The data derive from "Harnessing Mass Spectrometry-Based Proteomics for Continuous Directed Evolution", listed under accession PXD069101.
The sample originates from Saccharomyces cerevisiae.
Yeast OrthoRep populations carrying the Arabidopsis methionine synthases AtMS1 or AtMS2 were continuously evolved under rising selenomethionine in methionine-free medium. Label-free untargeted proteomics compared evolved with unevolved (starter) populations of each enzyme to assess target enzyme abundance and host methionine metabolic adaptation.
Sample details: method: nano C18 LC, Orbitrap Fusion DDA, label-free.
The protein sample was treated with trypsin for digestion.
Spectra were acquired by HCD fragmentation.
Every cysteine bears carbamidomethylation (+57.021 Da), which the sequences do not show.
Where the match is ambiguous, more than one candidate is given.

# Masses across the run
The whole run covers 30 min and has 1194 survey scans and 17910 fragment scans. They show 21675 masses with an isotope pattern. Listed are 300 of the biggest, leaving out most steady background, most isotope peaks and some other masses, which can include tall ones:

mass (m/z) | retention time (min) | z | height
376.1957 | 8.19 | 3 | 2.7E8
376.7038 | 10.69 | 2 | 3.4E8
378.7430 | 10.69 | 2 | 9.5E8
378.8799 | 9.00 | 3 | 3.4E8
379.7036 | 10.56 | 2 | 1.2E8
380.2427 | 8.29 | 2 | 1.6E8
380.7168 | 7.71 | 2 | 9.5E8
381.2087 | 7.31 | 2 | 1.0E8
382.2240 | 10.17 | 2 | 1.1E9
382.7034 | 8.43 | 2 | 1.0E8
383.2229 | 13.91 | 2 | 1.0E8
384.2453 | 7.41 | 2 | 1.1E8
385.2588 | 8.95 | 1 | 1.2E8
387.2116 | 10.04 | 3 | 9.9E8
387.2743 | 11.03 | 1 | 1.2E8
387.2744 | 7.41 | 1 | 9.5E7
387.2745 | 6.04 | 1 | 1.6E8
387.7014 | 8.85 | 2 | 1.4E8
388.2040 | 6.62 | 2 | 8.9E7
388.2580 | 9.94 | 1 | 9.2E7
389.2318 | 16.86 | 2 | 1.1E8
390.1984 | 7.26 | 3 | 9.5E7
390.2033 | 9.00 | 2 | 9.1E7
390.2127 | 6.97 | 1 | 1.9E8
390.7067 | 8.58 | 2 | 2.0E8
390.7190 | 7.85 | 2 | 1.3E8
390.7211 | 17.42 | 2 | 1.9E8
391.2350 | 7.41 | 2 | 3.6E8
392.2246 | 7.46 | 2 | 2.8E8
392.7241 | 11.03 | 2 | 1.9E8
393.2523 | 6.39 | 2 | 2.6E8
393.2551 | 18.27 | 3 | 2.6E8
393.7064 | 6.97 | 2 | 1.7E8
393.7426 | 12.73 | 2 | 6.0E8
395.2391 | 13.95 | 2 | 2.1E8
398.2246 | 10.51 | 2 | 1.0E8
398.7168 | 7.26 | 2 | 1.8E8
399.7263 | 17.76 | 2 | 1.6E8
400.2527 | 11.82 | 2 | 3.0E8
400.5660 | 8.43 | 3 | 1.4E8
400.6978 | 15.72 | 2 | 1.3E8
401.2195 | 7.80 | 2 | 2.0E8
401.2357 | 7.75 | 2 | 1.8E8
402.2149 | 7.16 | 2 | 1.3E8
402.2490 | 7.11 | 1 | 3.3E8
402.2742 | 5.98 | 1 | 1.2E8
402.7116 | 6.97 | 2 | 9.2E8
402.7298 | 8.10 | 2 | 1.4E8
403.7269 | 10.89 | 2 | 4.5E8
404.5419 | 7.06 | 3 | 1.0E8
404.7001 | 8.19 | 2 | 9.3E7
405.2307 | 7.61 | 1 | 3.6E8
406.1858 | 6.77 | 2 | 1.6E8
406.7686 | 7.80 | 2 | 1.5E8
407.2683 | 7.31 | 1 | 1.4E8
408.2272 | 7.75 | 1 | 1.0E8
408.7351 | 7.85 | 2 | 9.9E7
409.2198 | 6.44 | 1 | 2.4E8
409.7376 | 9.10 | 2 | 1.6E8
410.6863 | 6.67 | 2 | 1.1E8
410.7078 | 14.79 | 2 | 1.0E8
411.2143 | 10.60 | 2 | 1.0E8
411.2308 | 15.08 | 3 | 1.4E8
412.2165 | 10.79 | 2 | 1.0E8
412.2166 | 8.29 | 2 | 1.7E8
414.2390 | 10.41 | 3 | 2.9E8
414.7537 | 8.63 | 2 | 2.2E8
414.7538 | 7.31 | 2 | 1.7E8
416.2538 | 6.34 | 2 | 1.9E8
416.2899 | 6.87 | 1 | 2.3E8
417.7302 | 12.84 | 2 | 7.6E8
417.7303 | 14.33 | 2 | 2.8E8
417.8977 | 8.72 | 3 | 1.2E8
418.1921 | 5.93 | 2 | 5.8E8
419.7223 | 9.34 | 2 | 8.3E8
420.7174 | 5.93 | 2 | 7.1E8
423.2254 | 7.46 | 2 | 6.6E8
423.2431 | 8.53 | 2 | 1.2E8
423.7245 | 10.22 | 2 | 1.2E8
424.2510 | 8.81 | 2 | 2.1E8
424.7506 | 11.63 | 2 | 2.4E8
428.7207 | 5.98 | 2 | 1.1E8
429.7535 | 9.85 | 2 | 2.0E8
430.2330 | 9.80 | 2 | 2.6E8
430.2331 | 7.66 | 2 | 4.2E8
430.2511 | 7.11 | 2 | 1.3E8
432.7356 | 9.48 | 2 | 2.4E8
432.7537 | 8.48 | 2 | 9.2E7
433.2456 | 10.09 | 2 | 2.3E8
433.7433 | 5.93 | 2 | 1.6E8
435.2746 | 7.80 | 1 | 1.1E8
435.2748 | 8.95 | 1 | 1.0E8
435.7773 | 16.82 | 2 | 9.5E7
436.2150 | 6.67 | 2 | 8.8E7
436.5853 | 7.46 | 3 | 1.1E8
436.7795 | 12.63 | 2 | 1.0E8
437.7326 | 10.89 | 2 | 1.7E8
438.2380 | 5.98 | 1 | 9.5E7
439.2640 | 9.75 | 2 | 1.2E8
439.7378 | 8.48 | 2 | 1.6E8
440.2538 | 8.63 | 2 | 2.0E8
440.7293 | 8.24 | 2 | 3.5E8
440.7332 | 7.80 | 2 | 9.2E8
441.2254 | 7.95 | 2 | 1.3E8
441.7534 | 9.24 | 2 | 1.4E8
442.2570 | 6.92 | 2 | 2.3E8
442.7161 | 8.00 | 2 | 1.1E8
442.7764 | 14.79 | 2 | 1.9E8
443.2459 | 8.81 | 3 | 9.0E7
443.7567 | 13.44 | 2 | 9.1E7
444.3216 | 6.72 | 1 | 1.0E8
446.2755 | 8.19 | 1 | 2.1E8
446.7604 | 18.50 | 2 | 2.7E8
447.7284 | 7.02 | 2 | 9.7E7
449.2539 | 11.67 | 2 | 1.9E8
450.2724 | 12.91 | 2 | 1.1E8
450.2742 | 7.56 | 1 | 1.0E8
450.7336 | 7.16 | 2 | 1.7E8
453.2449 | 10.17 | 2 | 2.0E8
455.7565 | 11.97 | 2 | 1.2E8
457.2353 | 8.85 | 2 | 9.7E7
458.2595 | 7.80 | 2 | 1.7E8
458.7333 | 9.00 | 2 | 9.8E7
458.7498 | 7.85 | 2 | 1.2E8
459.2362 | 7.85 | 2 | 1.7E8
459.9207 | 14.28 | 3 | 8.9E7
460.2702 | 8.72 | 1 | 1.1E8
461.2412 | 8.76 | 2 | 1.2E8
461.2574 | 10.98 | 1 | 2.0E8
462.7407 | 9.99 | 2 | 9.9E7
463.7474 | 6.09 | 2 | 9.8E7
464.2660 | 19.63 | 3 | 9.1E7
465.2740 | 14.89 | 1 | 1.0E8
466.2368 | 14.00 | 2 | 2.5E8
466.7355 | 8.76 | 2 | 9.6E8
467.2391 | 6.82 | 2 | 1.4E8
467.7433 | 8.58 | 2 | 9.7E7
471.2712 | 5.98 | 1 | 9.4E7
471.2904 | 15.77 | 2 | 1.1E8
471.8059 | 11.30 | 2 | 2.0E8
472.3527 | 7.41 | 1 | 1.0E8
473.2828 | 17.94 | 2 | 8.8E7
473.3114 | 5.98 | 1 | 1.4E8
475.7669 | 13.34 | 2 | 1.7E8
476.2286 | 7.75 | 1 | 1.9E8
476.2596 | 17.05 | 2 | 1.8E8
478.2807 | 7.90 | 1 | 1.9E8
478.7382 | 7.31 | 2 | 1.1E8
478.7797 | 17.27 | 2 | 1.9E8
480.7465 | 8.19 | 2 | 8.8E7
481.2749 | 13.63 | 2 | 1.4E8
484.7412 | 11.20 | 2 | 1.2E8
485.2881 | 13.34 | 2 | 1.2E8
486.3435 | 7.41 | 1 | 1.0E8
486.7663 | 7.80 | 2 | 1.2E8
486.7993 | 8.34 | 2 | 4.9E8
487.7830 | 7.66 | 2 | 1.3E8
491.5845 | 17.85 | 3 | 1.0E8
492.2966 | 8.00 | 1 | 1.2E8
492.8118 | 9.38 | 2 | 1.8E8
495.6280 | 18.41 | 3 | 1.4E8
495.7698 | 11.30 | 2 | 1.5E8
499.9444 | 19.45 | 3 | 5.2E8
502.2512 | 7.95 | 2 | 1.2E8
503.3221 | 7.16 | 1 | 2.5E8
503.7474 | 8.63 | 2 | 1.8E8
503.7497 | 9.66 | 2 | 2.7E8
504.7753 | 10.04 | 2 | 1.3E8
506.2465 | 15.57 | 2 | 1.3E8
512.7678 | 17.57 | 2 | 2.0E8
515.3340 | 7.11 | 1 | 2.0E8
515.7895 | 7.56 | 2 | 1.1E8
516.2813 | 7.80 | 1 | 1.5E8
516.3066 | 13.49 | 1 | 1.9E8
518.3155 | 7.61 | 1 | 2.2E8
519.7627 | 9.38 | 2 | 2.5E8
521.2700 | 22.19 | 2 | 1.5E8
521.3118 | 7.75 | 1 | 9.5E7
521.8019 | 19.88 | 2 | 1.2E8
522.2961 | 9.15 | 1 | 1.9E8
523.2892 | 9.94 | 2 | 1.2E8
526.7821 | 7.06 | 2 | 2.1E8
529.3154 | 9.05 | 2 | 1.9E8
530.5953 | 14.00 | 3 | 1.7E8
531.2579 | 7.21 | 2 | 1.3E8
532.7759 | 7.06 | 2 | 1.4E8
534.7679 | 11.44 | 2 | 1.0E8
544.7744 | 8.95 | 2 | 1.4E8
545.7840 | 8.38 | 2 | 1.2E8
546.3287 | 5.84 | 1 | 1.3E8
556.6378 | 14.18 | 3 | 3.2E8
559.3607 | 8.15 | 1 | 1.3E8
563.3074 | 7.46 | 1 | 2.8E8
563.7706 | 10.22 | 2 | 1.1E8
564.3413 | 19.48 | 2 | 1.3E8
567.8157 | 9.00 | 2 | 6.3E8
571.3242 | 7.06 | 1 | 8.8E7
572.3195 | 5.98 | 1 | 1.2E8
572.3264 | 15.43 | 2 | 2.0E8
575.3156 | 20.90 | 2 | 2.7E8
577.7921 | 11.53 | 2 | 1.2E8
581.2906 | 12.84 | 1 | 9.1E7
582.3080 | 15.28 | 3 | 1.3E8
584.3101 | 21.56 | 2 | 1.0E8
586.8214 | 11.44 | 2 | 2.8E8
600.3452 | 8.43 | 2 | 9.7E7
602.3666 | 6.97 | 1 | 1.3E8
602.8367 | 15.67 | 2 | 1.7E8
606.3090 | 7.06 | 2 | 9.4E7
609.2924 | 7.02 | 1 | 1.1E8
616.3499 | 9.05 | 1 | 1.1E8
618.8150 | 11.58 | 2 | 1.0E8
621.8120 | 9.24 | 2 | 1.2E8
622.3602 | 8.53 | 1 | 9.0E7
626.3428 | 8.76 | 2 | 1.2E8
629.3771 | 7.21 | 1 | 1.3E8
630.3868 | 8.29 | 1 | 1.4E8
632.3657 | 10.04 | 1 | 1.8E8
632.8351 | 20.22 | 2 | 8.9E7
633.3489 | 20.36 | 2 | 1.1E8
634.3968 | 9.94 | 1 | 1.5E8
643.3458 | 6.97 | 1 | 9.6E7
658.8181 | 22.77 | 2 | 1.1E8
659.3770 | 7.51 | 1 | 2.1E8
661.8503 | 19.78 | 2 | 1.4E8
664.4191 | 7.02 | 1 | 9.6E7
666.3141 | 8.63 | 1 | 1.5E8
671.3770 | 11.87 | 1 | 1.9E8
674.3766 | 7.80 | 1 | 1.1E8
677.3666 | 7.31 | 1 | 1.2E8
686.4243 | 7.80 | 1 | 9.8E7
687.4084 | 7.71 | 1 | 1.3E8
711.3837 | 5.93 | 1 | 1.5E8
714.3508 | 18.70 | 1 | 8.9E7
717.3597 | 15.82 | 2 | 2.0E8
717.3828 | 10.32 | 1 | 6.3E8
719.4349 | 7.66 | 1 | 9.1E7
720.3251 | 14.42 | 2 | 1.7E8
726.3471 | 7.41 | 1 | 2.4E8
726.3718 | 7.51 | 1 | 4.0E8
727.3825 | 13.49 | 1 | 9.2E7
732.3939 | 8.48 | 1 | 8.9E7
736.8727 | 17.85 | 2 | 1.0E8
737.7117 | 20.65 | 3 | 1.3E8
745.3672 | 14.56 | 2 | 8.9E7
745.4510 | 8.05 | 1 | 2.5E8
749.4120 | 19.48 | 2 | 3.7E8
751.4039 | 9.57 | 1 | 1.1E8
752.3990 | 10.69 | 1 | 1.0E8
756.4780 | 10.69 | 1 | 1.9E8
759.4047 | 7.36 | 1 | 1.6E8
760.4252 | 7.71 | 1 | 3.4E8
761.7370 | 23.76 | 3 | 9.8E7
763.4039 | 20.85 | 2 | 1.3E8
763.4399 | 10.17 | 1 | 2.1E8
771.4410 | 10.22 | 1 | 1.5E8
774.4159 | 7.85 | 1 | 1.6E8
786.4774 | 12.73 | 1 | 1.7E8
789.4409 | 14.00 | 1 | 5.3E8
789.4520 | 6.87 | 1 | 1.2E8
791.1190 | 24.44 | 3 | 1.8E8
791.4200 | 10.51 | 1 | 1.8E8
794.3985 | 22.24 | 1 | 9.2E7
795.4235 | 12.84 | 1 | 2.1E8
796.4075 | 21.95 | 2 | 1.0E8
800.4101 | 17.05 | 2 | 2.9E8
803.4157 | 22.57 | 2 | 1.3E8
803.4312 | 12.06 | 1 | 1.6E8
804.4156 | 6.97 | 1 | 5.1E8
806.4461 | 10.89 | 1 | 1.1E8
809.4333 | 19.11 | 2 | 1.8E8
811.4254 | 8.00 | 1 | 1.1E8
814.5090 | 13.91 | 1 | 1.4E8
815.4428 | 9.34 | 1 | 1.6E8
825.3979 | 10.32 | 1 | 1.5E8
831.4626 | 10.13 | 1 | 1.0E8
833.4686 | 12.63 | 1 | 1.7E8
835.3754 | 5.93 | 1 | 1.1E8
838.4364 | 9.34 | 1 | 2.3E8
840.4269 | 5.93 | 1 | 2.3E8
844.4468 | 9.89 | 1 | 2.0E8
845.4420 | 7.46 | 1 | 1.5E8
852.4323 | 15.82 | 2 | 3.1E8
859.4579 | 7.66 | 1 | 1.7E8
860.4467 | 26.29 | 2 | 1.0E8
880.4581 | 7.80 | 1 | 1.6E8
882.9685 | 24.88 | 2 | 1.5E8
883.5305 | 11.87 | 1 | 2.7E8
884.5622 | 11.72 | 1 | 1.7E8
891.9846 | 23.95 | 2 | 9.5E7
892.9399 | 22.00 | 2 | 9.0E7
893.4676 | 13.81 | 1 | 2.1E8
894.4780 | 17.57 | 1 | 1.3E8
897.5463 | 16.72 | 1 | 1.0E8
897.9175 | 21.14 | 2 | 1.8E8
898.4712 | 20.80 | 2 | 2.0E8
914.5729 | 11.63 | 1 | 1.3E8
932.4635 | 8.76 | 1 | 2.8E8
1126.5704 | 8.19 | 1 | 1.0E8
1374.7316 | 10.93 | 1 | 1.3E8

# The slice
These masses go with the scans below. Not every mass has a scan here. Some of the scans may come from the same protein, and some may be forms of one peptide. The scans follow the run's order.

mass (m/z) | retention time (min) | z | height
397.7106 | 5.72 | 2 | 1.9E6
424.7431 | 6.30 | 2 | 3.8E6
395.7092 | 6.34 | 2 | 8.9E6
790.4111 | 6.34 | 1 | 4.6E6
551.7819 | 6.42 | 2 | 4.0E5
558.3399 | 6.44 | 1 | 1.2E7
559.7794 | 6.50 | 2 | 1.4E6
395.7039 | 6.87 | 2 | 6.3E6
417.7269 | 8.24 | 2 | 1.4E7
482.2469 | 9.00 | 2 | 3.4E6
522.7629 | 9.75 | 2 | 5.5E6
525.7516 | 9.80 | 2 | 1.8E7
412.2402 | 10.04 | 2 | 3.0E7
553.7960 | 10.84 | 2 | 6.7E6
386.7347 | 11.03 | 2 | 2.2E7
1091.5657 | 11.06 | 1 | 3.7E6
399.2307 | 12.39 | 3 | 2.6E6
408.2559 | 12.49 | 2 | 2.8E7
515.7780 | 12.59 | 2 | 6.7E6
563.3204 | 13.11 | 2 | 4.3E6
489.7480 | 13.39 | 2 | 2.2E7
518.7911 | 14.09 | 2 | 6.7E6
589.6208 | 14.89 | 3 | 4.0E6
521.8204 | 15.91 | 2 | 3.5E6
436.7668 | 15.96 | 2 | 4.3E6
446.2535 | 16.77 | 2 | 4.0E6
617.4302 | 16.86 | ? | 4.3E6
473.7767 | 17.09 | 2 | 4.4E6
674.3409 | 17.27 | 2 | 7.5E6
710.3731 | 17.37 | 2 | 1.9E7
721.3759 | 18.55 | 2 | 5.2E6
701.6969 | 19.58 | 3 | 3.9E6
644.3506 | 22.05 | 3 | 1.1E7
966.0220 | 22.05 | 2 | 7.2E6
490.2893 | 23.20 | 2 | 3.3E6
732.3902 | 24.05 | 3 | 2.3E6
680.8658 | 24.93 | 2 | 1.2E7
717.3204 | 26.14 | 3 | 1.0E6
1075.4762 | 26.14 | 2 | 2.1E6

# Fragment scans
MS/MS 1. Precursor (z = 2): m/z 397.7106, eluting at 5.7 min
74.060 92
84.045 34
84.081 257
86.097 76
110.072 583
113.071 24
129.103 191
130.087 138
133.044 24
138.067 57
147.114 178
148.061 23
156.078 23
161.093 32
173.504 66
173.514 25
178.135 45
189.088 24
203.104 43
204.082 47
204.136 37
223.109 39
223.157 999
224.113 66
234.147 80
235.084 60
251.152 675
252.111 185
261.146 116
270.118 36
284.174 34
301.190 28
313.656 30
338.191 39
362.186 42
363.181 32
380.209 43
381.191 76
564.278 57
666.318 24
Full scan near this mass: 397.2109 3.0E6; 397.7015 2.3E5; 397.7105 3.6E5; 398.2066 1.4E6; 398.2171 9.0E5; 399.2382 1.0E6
Fragment matches:
147.114,y1
234.147,y2
666.318,y6
129.103,y1-H2O
130.087,y1-NH3
74.060,imm T
84.045,imm E-H2O
84.081,imm K-NH3
Possible peptides:
1. KMEATSK | 90%
Source protein: Histidinol-phosphate aminotransferase (HIS5, P07172)

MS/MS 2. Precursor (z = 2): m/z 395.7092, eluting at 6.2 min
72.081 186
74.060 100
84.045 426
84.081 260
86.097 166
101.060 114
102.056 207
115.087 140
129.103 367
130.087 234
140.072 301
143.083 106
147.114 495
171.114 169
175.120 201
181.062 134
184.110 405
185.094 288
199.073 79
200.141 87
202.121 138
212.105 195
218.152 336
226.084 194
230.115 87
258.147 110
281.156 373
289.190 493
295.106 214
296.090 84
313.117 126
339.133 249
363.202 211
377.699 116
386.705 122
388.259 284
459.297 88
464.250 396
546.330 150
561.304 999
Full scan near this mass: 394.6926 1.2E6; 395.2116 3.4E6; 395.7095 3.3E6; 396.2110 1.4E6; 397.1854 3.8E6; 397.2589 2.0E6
Fragment matches:
175.120,y1
363.202,y3
464.250,y4
561.304,y5
281.156,y5++
230.115,b2
212.105,b2-H2O
202.121,a2
386.705,p-H2O++
74.060,imm T
84.045,imm Q-NH3
Possible peptides:
1. QTPTSTR | 95%
Source protein: Protein transport protein SBH2 (SBH2, P52871)

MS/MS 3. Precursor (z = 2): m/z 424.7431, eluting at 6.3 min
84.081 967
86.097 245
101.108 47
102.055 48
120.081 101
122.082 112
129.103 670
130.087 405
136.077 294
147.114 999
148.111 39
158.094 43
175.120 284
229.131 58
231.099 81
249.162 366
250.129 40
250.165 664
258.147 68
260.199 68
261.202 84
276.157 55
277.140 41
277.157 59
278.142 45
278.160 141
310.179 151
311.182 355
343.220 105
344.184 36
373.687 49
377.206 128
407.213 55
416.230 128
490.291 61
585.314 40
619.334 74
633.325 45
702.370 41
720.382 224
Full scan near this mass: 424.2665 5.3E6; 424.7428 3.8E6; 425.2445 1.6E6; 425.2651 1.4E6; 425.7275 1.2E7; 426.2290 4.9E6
Fragment matches:
147.114,y1
276.157,y2
377.206,y3
490.291,y4
619.334,y5
720.382,y6
702.370,b6
129.103,y1-H2O
130.087,y1-NH3
258.147,y2-H2O
278.160,b5-H2O++
101.108,a1
416.230,p-NH3++
344.184,internal-TEI
84.081,imm K-NH3
86.097,imm L/I
102.055,imm E
Possible peptides:
1. KTEITEK | 99%
Source protein: RuvB-like protein 1 (RVB1, Q03940)

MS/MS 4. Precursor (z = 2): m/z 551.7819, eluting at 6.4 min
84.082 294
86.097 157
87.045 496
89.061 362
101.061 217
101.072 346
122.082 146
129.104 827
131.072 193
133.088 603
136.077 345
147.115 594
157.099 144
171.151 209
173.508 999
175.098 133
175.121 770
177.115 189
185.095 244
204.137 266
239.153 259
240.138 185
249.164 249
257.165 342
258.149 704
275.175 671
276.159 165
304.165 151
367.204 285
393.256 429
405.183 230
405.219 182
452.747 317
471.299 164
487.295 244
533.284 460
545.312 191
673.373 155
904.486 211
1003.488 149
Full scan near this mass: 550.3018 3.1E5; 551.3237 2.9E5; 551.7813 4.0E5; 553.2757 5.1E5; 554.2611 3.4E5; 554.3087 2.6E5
Fragment matches:
147.115,y1
275.175,y2
545.312,y5
673.373,y6
1003.488,y9
129.104,y1-H2O
257.165,y2-H2O
258.149,y2-NH3
84.082,imm K-NH3
101.072,imm Q
Possible peptides:
1. VSNEQAAQQK | 99%
Source protein: rRNA biogenesis protein RRP5 (RRP5, Q05022)

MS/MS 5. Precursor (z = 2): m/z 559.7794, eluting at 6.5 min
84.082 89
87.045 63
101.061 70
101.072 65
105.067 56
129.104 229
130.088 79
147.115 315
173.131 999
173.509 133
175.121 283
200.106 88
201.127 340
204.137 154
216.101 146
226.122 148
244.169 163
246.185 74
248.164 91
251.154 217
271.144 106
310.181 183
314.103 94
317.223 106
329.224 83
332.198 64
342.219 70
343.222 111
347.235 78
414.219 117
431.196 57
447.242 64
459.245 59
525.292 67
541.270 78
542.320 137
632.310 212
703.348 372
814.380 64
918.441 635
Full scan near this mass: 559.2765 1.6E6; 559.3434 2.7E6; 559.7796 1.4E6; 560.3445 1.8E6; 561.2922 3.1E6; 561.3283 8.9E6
Fragment matches:
147.115,y1
332.198,y3
632.310,y6
703.348,y7
918.441,y9
201.127,b2
129.104,y1-H2O
130.088,y1-NH3
814.380,y8-NH3
173.131,a2
200.106,internal-QA
216.101,internal-SQ
84.082,imm K-NH3
101.072,imm Q
Possible peptides:
1. TVSQAGNEGQK | 99%
Source protein: Prefoldin subunit 5 (GIM5, Q04493)

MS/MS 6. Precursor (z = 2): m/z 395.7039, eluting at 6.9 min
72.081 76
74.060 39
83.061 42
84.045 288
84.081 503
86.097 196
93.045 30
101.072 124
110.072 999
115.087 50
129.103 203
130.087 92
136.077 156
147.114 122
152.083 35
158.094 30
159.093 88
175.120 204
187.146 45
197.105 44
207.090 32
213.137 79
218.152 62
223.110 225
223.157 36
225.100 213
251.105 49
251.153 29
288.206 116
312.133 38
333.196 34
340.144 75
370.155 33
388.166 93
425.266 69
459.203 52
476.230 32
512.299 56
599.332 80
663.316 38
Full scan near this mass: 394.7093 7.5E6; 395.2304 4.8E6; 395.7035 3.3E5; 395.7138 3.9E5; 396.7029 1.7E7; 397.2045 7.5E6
Fragment matches:
147.114,y1
218.152,y2
129.103,y1-H2O
130.087,y1-NH3
84.045,imm E-H2O
84.081,imm K-NH3
86.097,imm L/I
Possible peptides:
1. LGSEADAK | 35%
Source protein: Fatty acid synthase subunit alpha (FAS2, P19097), if the peptide is right

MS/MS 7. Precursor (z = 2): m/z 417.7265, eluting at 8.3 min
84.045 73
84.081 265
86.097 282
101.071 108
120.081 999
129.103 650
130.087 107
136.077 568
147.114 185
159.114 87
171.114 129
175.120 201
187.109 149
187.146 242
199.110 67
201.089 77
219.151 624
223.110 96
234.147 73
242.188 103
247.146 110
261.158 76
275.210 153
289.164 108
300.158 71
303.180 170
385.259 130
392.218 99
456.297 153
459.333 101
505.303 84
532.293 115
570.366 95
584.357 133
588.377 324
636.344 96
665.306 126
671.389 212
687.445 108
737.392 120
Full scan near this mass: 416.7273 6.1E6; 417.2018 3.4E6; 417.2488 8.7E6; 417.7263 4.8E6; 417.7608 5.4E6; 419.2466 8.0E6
Fragment matches:
147.114,y1
234.147,y2
392.218,y4
505.303,y5
636.344,y6
737.392,y7
199.110,b2
129.103,y1-H2O
130.087,y1-NH3
171.114,a2
84.081,imm K-NH3
86.097,imm L/I
Possible peptides:
1. PTMIGTSK | 95%
Source protein: Branched-chain-amino-acid aminotransferase, mitochondrial (BAT1, P38891)

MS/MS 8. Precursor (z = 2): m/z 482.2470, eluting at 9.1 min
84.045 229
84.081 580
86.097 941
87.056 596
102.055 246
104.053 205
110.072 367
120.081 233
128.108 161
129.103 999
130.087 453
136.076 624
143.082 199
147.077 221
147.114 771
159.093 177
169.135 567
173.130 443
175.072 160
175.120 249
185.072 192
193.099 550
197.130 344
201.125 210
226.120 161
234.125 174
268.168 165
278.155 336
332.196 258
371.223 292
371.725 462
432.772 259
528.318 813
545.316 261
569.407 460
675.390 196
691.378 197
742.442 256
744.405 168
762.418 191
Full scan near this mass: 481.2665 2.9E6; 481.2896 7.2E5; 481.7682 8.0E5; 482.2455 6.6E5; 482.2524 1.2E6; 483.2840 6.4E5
Fragment matches:
147.114,y1
332.196,y3
528.318,y5
675.390,y6
175.072,b2
129.103,y1-H2O
130.087,y1-NH3
147.077,a2
268.168,internal-PVA
84.081,imm K-NH3
87.056,imm N
120.081,imm F
Possible peptides:
1. SSNFPVANK | 90%
Source protein: UBX domain-containing protein 4 (UBX4, P54730)

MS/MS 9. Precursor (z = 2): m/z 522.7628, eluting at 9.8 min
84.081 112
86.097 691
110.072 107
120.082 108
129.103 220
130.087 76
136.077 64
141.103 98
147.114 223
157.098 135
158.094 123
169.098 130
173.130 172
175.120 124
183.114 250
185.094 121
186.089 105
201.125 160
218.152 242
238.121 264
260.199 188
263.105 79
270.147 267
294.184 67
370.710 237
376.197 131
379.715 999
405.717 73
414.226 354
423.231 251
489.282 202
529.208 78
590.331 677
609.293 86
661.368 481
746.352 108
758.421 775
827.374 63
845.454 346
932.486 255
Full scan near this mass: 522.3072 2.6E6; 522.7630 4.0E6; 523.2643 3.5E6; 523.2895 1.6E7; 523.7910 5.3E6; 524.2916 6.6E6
Fragment matches:
147.114,y1
218.152,y2
609.293,y5
746.352,y6
186.089,b2
827.374,b7
129.103,y1-H2O
130.087,y1-NH3
201.125,y2-NH3
158.094,a2
529.208,internal-HFED
84.081,imm K-NH3
86.097,imm L/I
110.072,imm H
120.082,imm F
Possible peptides:
1. NALHFEDAK | 99%
Source protein: Arginine biosynthesis bifunctional protein ArgJ, mitochondrial (ARG7, Q04728)
Looks chimeric with: LSSPATLNSR [z=2] - y1 175.120, y3 376.197, y4 489.282, y5 590.331, y6 661.368, y7 758.421, y8 845.454, y9 932.486

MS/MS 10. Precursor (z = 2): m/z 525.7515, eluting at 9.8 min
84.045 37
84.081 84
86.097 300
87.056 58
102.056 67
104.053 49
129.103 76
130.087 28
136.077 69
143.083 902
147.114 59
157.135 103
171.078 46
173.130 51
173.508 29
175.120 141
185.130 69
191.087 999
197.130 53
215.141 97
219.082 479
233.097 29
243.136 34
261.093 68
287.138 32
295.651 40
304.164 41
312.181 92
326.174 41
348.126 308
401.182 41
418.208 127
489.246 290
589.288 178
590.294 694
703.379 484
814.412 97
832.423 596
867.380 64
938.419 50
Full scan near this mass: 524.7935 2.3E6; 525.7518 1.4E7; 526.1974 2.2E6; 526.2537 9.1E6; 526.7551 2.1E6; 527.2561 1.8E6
Fragment matches:
175.120,y1
304.164,y2
418.208,y3
489.246,y4
590.294,y5
295.651,y5++
703.379,y6
832.423,y7
219.082,b2
348.126,b3
287.138,y2-NH3
401.182,y3-NH3
814.412,y7-H2O
191.087,a2
197.130,internal-LT-H2O
215.141,internal-LT
233.097,internal-ME-CO
243.136,internal-EL
261.093,internal-ME
84.045,imm E-H2O
86.097,imm L/I
87.056,imm N
102.056,imm E
104.053,imm M
Possible peptides:
1. SMELTANER | 99%
Source protein: Sphingolipid long chain base-responsive protein PIL1 (PIL1, P53252)

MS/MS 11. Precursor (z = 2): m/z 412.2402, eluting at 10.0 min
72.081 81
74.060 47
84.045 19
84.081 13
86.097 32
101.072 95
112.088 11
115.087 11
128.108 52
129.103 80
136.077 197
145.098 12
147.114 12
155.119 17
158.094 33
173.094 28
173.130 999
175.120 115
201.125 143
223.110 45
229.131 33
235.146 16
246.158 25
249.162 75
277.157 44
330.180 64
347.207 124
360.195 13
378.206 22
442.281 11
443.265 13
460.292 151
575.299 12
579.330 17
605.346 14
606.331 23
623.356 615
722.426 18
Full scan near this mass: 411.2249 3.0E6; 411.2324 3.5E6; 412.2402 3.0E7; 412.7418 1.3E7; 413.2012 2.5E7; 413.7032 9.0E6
Fragment matches:
175.120,y1
246.158,y2
347.207,y3
460.292,y4
623.356,y5
722.426,y6
201.125,b2
158.094,y1-NH3
229.131,y2-NH3
330.180,y3-NH3
442.281,y4-H2O
443.265,y4-NH3
605.346,y5-H2O
606.331,y5-NH3
74.060,a1
173.130,a2
145.098,internal-TA-CO
173.094,internal-TA
249.162,internal-YL-CO
277.157,internal-YL
360.195,internal-YLT-H2O
378.206,internal-YLT
72.081,imm V
86.097,imm L/I
112.088,imm R-NH3
136.077,imm Y
Possible peptides:
1. TVYLTAR | 99%
Source protein: C-8 sterol isomerase ERG2 (ERG2, P32352)

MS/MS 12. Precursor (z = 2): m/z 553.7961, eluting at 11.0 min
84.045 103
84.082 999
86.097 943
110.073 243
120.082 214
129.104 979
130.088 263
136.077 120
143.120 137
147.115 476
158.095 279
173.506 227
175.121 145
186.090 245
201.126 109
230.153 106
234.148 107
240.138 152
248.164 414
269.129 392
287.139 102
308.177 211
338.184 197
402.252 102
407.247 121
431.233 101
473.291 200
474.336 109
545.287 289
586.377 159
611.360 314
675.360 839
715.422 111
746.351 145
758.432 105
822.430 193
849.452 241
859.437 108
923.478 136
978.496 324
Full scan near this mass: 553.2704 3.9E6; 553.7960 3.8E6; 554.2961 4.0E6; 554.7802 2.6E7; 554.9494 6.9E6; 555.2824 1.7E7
Fragment matches:
147.115,y1
248.164,y2
474.336,y4
849.452,y7
978.496,y8
746.351,b6
859.437,b7
129.104,y1-H2O
130.088,y1-NH3
240.138,b2-H2O
230.153,a2
545.287,p-NH3++
84.045,imm E-H2O
84.082,imm K-NH3
86.097,imm L/I
Possible peptides:
1. KEEMDLITK | 99%
Source protein: Obg-like ATPase 1 (OLA1, P38219)

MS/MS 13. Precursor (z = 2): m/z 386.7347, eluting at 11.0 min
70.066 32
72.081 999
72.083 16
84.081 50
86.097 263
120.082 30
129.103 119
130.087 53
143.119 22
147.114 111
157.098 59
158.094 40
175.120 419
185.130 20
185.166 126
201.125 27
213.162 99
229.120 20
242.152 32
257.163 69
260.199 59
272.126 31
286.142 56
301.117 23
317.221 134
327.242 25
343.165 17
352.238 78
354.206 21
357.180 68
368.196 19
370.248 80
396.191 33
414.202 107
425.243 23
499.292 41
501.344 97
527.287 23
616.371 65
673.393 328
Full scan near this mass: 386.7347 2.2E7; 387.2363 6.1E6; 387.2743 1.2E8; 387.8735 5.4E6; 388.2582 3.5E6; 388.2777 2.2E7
Fragment matches:
147.114,y1
260.199,y2
317.221,y3
501.344,y5
616.371,y6
673.393,y7
157.098,b2
272.126,b3
130.087,y1-NH3
370.248,y4-H2O
129.103,a2
185.130,internal-LA
201.125,internal-DL-CO
229.120,internal-DL
242.152,internal-LAG
286.142,internal-GDL
357.180,internal-GDLA
72.081,imm V
84.081,imm K-NH3
86.097,imm L/I
Possible peptides:
1. VGDLAGIK | 99%
Source protein: Alcohol dehydrogenase 3, mitochondrial (ADH3, P07246)

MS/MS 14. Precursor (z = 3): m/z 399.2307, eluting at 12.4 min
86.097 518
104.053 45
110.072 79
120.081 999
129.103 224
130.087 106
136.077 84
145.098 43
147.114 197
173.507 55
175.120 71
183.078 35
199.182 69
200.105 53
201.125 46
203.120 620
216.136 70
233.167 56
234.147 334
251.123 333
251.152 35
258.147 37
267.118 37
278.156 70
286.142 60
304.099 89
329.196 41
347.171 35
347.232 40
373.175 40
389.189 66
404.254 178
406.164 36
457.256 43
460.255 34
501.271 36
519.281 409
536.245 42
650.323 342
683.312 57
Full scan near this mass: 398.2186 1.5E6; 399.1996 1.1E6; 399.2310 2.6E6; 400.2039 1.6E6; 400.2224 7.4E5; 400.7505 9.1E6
Fragment matches:
147.114,y1
129.103,y1-H2O
130.087,y1-NH3
199.182,a2
86.097,imm L/I
110.072,imm H
Possible peptides:
1. LIESHLELNK | 60%
Source protein: Aspartate aminotransferase, mitochondrial (AAT1, Q01802), if the peptide is right

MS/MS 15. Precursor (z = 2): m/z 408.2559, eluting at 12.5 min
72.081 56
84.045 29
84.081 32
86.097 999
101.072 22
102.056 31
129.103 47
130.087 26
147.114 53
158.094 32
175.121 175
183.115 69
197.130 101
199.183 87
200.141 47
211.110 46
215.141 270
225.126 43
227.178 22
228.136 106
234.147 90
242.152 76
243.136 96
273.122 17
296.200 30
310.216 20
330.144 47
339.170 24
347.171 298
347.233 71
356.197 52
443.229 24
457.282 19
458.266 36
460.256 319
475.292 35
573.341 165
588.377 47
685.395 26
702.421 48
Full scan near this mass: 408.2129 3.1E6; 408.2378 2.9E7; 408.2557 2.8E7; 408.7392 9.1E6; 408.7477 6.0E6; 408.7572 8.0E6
Fragment matches:
147.114,y1
234.147,y2
347.233,y3
475.292,y4
588.377,y5
702.421,y6
228.136,b2
129.103,y1-H2O
130.087,y1-NH3
457.282,y4-H2O
458.266,y4-NH3
685.395,y6-NH3
211.110,b2-NH3
200.141,a2
242.152,internal-IQ
356.197,internal-NIQ
84.045,imm Q-NH3
84.081,imm K-NH3
86.097,imm L/I
101.072,imm Q
Possible peptides:
1. LNIQISK | 99%
Source protein: Squalene synthase ERG9 (ERG9, P29704)

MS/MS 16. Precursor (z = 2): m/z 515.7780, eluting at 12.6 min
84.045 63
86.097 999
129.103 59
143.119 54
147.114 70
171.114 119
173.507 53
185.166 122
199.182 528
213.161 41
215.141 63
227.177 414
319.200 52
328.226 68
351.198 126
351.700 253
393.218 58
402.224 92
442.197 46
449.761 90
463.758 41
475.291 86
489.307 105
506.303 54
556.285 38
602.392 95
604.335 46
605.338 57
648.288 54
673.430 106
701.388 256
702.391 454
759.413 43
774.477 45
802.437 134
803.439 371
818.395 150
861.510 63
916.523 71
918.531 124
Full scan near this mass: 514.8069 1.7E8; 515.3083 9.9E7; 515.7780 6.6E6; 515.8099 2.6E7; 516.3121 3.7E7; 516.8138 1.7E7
Fragment matches:
147.114,y1
648.288,y6
818.395,y8
213.161,b2
129.103,y1-H2O
185.166,a2
84.045,imm E-H2O
86.097,imm L/I
Possible peptides:
1. VLGIDAGEEK | 90%
Source protein: Alcohol dehydrogenase 3, mitochondrial (ADH3, P07246)

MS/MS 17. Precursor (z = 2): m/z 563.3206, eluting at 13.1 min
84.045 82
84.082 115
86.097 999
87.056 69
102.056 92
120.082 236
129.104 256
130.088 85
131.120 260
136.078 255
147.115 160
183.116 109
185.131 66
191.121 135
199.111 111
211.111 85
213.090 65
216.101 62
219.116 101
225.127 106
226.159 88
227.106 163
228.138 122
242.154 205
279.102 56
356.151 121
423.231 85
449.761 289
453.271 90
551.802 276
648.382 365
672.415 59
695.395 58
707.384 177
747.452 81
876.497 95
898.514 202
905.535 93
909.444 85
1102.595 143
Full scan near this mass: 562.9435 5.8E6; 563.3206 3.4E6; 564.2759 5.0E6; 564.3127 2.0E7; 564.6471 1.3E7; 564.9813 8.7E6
Fragment matches:
147.115,y1
672.415,y6
898.514,y8
449.761,y8++
228.138,b2
129.104,y1-H2O
130.088,y1-NH3
211.111,b2-NH3
84.045,imm E-H2O
84.082,imm K-NH3
86.097,imm L/I
87.056,imm N
102.056,imm E
Possible peptides:
1. LNPEQLNAVK | 90%
Source protein: Prefoldin subunit 5 (GIM5, Q04493)

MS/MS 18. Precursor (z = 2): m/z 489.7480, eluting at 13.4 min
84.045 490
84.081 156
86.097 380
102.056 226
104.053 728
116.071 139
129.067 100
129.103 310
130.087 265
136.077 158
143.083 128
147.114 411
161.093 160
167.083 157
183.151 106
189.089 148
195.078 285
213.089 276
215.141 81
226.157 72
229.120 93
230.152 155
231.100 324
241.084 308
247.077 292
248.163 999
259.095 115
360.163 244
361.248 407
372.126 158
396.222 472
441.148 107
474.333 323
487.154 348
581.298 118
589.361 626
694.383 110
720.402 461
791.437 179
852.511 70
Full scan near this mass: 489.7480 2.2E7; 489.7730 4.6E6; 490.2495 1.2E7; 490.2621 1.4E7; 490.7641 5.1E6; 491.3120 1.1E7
Relative to scan 12, this peptide measures about 128.10 Da lighter. Recurring here: scan 12's y1, y2 and y4.
Fragment matches:
147.114,y1
248.163,y2
361.248,y3
474.333,y4
589.361,y5
720.402,y6
259.095,b2
129.103,y1-H2O
130.087,y1-NH3
230.152,y2-H2O
241.084,b2-H2O
372.126,b3-H2O
487.154,b4-H2O
102.056,a1
231.100,a2
215.141,internal-IT
229.120,internal-DL
247.077,internal-MD
360.163,internal-MDL
84.045,imm E-H2O
84.081,imm K-NH3
86.097,imm L/I
104.053,imm M
Possible peptides:
1. EEMDLITK | 99%
Source protein: Obg-like ATPase 1 (OLA1, P38219)

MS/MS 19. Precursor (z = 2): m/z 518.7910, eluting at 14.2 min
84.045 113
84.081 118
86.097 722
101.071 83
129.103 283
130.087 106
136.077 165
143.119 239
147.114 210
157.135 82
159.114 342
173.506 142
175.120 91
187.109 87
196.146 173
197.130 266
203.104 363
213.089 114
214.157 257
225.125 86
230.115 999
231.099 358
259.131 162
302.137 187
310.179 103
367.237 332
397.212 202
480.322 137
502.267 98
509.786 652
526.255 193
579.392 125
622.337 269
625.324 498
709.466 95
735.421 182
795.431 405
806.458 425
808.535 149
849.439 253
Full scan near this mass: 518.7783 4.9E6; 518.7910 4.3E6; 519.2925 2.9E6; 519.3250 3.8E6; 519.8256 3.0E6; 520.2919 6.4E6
Fragment matches:
147.114,y1
310.179,y2
397.212,y3
526.255,y4
625.324,y5
795.431,y7
129.103,y1-H2O
130.087,y1-NH3
225.125,b2-NH3
101.071,a1
214.157,a2
509.786,p-H2O++
84.045,imm E-H2O
84.081,imm K-NH3
86.097,imm L/I
136.077,imm Y
Possible peptides:
1. QLGIVESYK | 99%
Source protein: T-complex protein 1 subunit beta (CCT2, P39076)

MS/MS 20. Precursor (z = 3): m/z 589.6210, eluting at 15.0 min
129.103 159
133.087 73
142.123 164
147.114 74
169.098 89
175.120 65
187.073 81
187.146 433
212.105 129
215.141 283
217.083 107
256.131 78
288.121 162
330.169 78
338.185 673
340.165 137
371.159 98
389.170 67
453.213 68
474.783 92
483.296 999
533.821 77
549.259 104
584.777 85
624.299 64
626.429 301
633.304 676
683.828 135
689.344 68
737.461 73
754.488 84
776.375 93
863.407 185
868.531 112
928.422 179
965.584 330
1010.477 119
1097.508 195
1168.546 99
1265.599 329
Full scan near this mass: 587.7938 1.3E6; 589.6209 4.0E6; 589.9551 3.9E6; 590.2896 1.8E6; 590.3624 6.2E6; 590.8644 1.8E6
Fragment matches:
175.120,y1
338.185,y2
453.213,y3
689.344,y5
776.375,y6
863.407,y7
1010.477,y8
1097.508,y9
549.259,y9++
1168.546,y10
584.777,y10++
1265.599,y11
633.304,y11++
683.828,y12++
215.141,b2
330.169,b3
624.299,y11-H2O++
187.146,a2
169.098,internal-PA
187.073,internal-DA
217.083,internal-TD
256.131,internal-PAS
288.121,internal-TDA
389.170,internal-TDAT
Possible peptides:
1. ITDATPASFSSHVDYR | 99%
Source protein: Repressible alkaline phosphatase (PHO8, P11491)

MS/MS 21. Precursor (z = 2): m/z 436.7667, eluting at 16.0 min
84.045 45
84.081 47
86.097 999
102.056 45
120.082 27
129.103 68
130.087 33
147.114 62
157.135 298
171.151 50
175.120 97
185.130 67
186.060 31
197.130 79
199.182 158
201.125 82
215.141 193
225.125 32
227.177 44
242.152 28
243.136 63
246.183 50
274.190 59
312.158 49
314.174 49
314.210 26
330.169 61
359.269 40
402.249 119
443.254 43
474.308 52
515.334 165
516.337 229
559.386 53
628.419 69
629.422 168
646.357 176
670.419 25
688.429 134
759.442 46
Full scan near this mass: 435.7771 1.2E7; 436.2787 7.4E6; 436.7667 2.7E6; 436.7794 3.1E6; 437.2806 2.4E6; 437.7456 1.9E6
Fragment matches:
175.120,y1
474.308,y4
646.357,y6
759.442,y7
227.177,b2
199.182,a2
86.097,imm L/I
Possible peptides:
1. LLGDLVSR | 90%
2. LLQQKDK | 5%
Different peptides fit this precursor.
Source protein: Uncharacterized protein YGL117W (YGL117W, P53133)

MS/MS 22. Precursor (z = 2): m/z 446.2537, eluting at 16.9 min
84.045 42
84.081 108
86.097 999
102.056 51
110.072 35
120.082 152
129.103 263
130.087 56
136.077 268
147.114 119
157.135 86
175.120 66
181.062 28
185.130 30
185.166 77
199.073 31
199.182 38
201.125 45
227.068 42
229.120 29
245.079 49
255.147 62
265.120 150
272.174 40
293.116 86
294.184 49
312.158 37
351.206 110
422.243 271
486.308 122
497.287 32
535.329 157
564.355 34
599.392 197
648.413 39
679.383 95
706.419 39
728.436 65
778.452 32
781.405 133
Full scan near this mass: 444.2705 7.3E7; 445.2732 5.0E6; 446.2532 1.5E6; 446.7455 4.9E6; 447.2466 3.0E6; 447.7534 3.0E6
Fragment matches:
175.120,y1
272.174,y2
486.308,y4
599.392,y5
728.436,y6
293.116,b2
255.147,y2-NH3
265.120,a2
84.045,imm E-H2O
86.097,imm L/I
102.056,imm E
136.077,imm Y
Possible peptides:
1. YEITLPR | 98%
Source protein: Casein kinase II subunit alpha (CKA1, P15790)

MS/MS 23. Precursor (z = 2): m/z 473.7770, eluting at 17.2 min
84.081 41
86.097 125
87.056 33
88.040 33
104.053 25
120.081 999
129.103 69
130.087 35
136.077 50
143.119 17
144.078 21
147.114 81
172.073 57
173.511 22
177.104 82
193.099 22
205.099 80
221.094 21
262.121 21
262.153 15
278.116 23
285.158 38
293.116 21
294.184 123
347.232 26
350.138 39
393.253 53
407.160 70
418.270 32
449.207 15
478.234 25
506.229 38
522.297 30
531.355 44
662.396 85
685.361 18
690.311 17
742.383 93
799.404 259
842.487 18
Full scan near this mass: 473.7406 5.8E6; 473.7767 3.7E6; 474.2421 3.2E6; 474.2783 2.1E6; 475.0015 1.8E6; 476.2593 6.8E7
Fragment matches:
147.114,y1
347.232,y3
418.270,y4
531.355,y5
662.396,y6
172.073,b2
285.158,b3
129.103,y1-H2O
130.087,y1-NH3
87.056,a1
144.078,a2
84.081,imm K-NH3
86.097,imm L/I
104.053,imm M
Possible peptides:
1. NGLMLASIK | 99%
Source protein: Uncharacterized isomerase YHI9 (YHI9, P38765)
Looks chimeric with: FGGYEVFK [z=2] - b2 205.099, b3 262.121, y2 294.184, y3 393.253, y4 522.297, y5 685.361, y6 742.383, y7 799.404

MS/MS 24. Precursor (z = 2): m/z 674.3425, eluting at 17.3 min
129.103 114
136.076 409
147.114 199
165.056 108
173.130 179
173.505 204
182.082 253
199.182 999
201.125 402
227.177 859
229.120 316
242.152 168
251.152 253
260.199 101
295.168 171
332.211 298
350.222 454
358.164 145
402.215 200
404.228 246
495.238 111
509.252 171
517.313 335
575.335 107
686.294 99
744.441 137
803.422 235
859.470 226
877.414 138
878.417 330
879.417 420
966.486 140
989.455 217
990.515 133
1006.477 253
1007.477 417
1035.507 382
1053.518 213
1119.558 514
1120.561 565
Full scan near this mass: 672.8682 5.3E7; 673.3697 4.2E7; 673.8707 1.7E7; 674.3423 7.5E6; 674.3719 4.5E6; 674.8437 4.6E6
Fragment matches:
182.082,y1
295.168,y2
251.152,b2
350.222,b3
575.335,b5
803.422,b8
402.215,b8++
966.486,b9
1053.518,b10
332.211,b3-H2O
1035.507,b10-H2O
136.076,imm Y
Possible peptides:
1. HLVPQGNGYSLY | 99%
Source protein: Branched-chain-amino-acid aminotransferase, mitochondrial (BAT1, P38891)

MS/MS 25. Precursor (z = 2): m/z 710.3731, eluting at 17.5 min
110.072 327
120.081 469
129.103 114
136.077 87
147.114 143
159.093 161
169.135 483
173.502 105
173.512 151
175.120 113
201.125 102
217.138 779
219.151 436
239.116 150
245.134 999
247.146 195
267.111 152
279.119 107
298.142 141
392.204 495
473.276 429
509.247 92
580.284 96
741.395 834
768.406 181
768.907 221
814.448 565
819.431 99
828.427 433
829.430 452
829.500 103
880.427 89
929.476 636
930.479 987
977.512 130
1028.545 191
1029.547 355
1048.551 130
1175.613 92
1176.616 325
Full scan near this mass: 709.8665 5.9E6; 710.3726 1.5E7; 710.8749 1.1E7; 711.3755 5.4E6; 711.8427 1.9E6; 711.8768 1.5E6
Fragment matches:
147.114,y1
473.276,y5
741.395,y8
828.427,y9
929.476,y10
1028.545,y11
1175.613,y12
245.134,b2
392.204,b3
129.103,y1-H2O
201.125,y2-NH3
217.138,a2
219.151,internal-FV-CO
247.146,internal-FV
279.119,internal-MF
120.081,imm F
829.430,y9 isotope
Possible peptides:
1. LMFVTSPGNPTGAK | 99%
Source protein: Histidinol-phosphate aminotransferase (HIS5, P07172)

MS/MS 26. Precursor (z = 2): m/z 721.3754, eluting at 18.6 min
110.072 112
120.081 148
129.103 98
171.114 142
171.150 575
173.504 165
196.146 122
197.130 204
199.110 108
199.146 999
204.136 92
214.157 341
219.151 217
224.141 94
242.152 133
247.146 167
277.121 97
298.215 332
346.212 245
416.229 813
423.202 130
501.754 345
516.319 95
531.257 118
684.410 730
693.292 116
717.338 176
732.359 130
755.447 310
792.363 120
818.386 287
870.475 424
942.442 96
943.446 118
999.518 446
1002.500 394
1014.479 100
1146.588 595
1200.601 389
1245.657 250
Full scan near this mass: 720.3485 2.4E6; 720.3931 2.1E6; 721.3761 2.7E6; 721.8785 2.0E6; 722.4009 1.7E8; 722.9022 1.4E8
Fragment matches:
693.292,y6
792.363,y7
1002.500,y9
501.754,y9++
1200.601,y11
242.152,b2
129.103,y1-H2O
224.141,b2-H2O
214.157,a2
Possible peptides:
1. QLPTPLVDDMNAK | 90%
Source protein: Uncharacterized protein YGL117W (YGL117W, P53133)

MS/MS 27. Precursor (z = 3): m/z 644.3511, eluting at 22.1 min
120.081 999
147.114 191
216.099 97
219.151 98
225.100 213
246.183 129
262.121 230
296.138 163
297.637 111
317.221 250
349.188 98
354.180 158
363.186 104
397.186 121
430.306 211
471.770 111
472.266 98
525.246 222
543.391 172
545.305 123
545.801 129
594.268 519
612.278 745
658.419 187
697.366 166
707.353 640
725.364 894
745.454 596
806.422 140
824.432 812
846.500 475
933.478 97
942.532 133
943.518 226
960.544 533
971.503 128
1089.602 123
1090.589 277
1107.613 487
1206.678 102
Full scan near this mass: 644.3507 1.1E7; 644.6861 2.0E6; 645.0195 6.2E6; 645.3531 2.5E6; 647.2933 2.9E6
Fragment matches:
147.114,y1
246.183,y2
317.221,y3
430.306,y4
543.391,y5
658.419,y6
745.454,y7
846.500,y8
960.544,y9
1107.613,y10
1206.678,y11
225.100,b2
296.138,b3
397.186,b4
525.246,b5
612.278,b6
725.364,b7
363.186,b7++
824.432,b8
971.503,b9
942.532,y9-H2O
943.518,y9-NH3
471.770,y9-H2O++
472.266,y9-NH3++
1089.602,y10-H2O
1090.589,y10-NH3
545.305,y10-H2O++
545.801,y10-NH3++
594.268,b6-H2O
297.637,b6-H2O++
707.353,b7-H2O
354.180,b7-H2O++
806.422,b8-H2O
697.366,a7
216.099,internal-QS
262.121,internal-FN
120.081,imm F
Possible peptides:
1. SHATQSLVFNTSDILAVK | 99%
Source protein: ATP-dependent 6-phosphofructokinase subunit beta (PFK2, P16862)

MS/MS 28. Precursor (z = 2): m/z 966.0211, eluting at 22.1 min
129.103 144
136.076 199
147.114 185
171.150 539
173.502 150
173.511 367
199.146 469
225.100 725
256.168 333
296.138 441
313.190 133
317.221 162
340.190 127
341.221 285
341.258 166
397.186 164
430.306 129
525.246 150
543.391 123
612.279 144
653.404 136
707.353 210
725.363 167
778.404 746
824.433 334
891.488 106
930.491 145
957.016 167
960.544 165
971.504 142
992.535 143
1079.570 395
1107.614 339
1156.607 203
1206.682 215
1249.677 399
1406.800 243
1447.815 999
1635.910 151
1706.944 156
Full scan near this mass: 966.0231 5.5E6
The same neutral mass as scan 27, in a different charge state and at about the same time. Shared peaks include that scan's b9, y1, y3, y4, y5, y9, y10 and y11.
Fragment matches:
147.114,y1
317.221,y3
430.306,y4
543.391,y5
960.544,y9
1107.614,y10
1206.682,y11
1406.800,y13
1635.910,y15
1706.944,y16
225.100,b2
296.138,b3
397.186,b4
525.246,b5
612.279,b6
725.363,b7
824.433,b8
971.504,b9
129.103,y1-H2O
707.353,b7-H2O
957.016,p-H2O++
Possible peptides:
1. SHATQSLVFNTSDILAVK | 99%
Source protein: ATP-dependent 6-phosphofructokinase subunit beta (PFK2, P16862)

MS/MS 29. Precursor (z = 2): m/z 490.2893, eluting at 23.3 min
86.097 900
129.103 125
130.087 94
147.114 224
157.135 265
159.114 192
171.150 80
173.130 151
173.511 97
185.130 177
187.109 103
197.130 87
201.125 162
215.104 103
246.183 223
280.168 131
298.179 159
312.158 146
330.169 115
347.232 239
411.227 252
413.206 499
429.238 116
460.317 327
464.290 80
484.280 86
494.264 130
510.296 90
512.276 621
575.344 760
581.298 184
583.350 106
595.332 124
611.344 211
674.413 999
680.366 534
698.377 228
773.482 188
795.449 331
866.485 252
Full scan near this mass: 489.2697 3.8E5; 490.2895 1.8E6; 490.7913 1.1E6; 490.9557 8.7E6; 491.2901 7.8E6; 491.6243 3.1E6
Fragment matches:
147.114,y1
464.290,y4
595.332,y5
795.449,y7
866.485,y8
185.130,b2
129.103,y1-H2O
130.087,y1-NH3
157.135,a2
86.097,imm L/I
Possible peptides:
1. IASLMGFIK | 99%
Source protein: Phosphatidylinositol-3-phosphatase SAC1 (SAC1, P32368)

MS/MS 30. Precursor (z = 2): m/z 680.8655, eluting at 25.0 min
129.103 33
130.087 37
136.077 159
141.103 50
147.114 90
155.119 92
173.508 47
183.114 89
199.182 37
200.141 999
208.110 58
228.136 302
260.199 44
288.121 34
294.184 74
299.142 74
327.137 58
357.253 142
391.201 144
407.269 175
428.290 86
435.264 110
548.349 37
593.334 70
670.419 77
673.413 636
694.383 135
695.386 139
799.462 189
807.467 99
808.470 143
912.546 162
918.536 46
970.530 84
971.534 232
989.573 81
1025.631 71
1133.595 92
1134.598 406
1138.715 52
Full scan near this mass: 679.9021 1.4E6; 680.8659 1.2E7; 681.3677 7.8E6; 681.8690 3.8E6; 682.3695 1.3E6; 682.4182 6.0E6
Fragment matches:
147.114,y1
260.199,y2
407.269,y3
593.334,y5
694.383,y6
807.467,y7
970.530,y8
1133.595,y9
228.136,b2
391.201,b3
129.103,y1-H2O
130.087,y1-NH3
200.141,a2
288.121,internal-TGE
299.142,internal-YY-CO
327.137,internal-YY
136.077,imm Y
Possible peptides:
1. NIYYITGEFLK | 75%

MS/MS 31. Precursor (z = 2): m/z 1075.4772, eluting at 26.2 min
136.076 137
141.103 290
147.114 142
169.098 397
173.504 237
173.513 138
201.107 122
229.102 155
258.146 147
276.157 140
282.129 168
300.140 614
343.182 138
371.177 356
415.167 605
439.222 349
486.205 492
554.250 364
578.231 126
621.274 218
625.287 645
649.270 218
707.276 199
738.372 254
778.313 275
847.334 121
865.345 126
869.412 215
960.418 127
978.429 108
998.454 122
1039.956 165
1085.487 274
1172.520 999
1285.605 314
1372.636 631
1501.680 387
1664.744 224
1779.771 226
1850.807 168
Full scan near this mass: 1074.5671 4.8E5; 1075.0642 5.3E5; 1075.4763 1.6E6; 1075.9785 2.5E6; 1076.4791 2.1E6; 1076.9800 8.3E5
Fragment matches:
147.114,y1
276.157,y2
439.222,y3
554.250,y4
625.287,y5
738.372,y6
869.412,y7
998.454,y8
1085.487,y9
1172.520,y10
1285.605,y11
1372.636,y12
1501.680,y13
1664.744,y14
1779.771,y15
1850.807,y16
1039.956,y18++
169.098,b2
300.140,b3
371.177,b4
486.205,b5
649.270,b6
778.313,b7
865.345,b8
978.429,b9
258.146,y2-H2O
282.129,b3-H2O
847.334,b8-H2O
960.418,b9-H2O
141.103,a2
343.182,a4
621.274,a6
201.107,internal-PM-CO
229.102,internal-PM
415.167,internal-PMAD
578.231,internal-PMADY
707.276,internal-PMADYE
136.076,imm Y
Possible peptides:
1. APMADYESISSEMIADYEK | 99%
Source protein: Uncharacterized isomerase YHI9 (YHI9, P38765)

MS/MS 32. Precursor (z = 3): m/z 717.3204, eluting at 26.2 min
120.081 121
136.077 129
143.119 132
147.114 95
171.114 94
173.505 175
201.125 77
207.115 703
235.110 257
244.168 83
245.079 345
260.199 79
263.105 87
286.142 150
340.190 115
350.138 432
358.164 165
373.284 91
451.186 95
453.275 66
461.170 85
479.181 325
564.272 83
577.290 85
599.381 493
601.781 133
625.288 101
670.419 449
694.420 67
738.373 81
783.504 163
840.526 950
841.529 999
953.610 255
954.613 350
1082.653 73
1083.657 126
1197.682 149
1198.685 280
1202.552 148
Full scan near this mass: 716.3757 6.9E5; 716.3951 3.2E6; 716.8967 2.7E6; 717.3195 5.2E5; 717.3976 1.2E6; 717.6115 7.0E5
Same neutral mass as scan 31, at another charge and at about the same time. Shared peaks include scan 31's y1, y5 and y6.
Fragment matches:
147.114,y1
625.288,y5
738.373,y6
136.077,imm Y
Possible peptides:
1. APMADYESISSEMIADYEK | 60%
Source protein: Uncharacterized isomerase YHI9 (YHI9, P38765), if the peptide is right

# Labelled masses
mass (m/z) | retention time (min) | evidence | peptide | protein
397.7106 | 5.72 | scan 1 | KMEATSK | HIS5
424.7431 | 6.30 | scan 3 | KTEITEK | RVB1
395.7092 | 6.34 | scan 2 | QTPTSTR | SBH2
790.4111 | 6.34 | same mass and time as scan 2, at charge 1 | QTPTSTR | SBH2
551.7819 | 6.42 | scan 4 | VSNEQAAQQK | RRP5
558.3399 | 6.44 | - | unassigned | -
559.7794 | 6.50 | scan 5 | TVSQAGNEGQK | GIM5
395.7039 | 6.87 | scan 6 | LGSEADAK (only a guess) | FAS2, if the peptide is right
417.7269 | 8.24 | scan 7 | PTMIGTSK | BAT1
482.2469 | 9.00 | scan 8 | SSNFPVANK | UBX4
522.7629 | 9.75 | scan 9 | NALHFEDAK | ARG7
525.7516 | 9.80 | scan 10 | SMELTANER | PIL1
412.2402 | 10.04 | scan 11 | TVYLTAR | ERG2
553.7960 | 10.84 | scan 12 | KEEMDLITK | OLA1
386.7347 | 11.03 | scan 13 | VGDLAGIK | ADH3
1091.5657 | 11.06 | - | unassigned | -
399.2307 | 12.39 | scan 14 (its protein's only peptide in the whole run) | LIESHLELNK (uncertain) | AAT1, if the peptide is right (rests on one peptide)
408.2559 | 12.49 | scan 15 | LNIQISK | ERG9
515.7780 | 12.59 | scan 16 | VLGIDAGEEK | ADH3
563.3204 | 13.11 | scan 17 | LNPEQLNAVK | GIM5
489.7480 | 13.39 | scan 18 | EEMDLITK | OLA1
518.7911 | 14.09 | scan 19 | QLGIVESYK | CCT2
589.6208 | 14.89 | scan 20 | ITDATPASFSSHVDYR | PHO8
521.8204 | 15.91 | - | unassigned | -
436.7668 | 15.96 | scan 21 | LLGDLVSR | YGL117W
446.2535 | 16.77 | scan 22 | YEITLPR | CKA1
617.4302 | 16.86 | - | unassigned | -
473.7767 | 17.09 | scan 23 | NGLMLASIK | YHI9
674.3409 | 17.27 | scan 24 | HLVPQGNGYSLY | BAT1
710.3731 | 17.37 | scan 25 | LMFVTSPGNPTGAK | HIS5
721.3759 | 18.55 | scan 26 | QLPTPLVDDMNAK | YGL117W
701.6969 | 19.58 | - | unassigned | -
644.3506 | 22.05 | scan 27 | SHATQSLVFNTSDILAVK | PFK2
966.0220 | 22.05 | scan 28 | SHATQSLVFNTSDILAVK | PFK2
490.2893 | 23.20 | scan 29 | IASLMGFIK | SAC1
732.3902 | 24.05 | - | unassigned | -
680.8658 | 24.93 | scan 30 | NIYYITGEFLK (uncertain) | -
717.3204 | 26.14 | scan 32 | APMADYESISSEMIADYEK (uncertain) | YHI9, if the peptide is right
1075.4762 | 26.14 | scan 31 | APMADYESISSEMIADYEK | YHI9

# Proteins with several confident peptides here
- Scans 1 and 25: 2 peptides of Histidinol-phosphate aminotransferase (HIS5, P07172). These scans cover residues 167-180 and 280-286 of its 385 residues.
- Scans 5 and 17: 2 peptides of Prefoldin subunit 5 (GIM5, Q04493). These scans cover residues 11-20 and 53-63 of its 163 residues.
- Scans 7 and 24: 2 peptides of Branched-chain-amino-acid aminotransferase, mitochondrial (BAT1, P38891). These scans cover residues 148-159 and 162-169 of its 393 residues.
- Scans 12 and 18: 2 peptides of Obg-like ATPase 1 (OLA1, P38219). These scans cover residues 184-192 of its 394 residues.
- Scans 13 and 16: 2 peptides of Alcohol dehydrogenase 3, mitochondrial (ADH3, P07246). These scans cover residues 112-119 and 225-234 of its 375 residues.
- Scans 21 and 26: 2 peptides of Uncharacterized protein YGL117W (YGL117W, P53133). These scans cover residues 105-117 and 148-155 of its 265 residues.
- Scans 23 and 31: 2 peptides of Uncharacterized isomerase YHI9 (YHI9, P38765). These scans cover residues 125-143 and 261-269 of its 294 residues. Scan 32 may belong here too.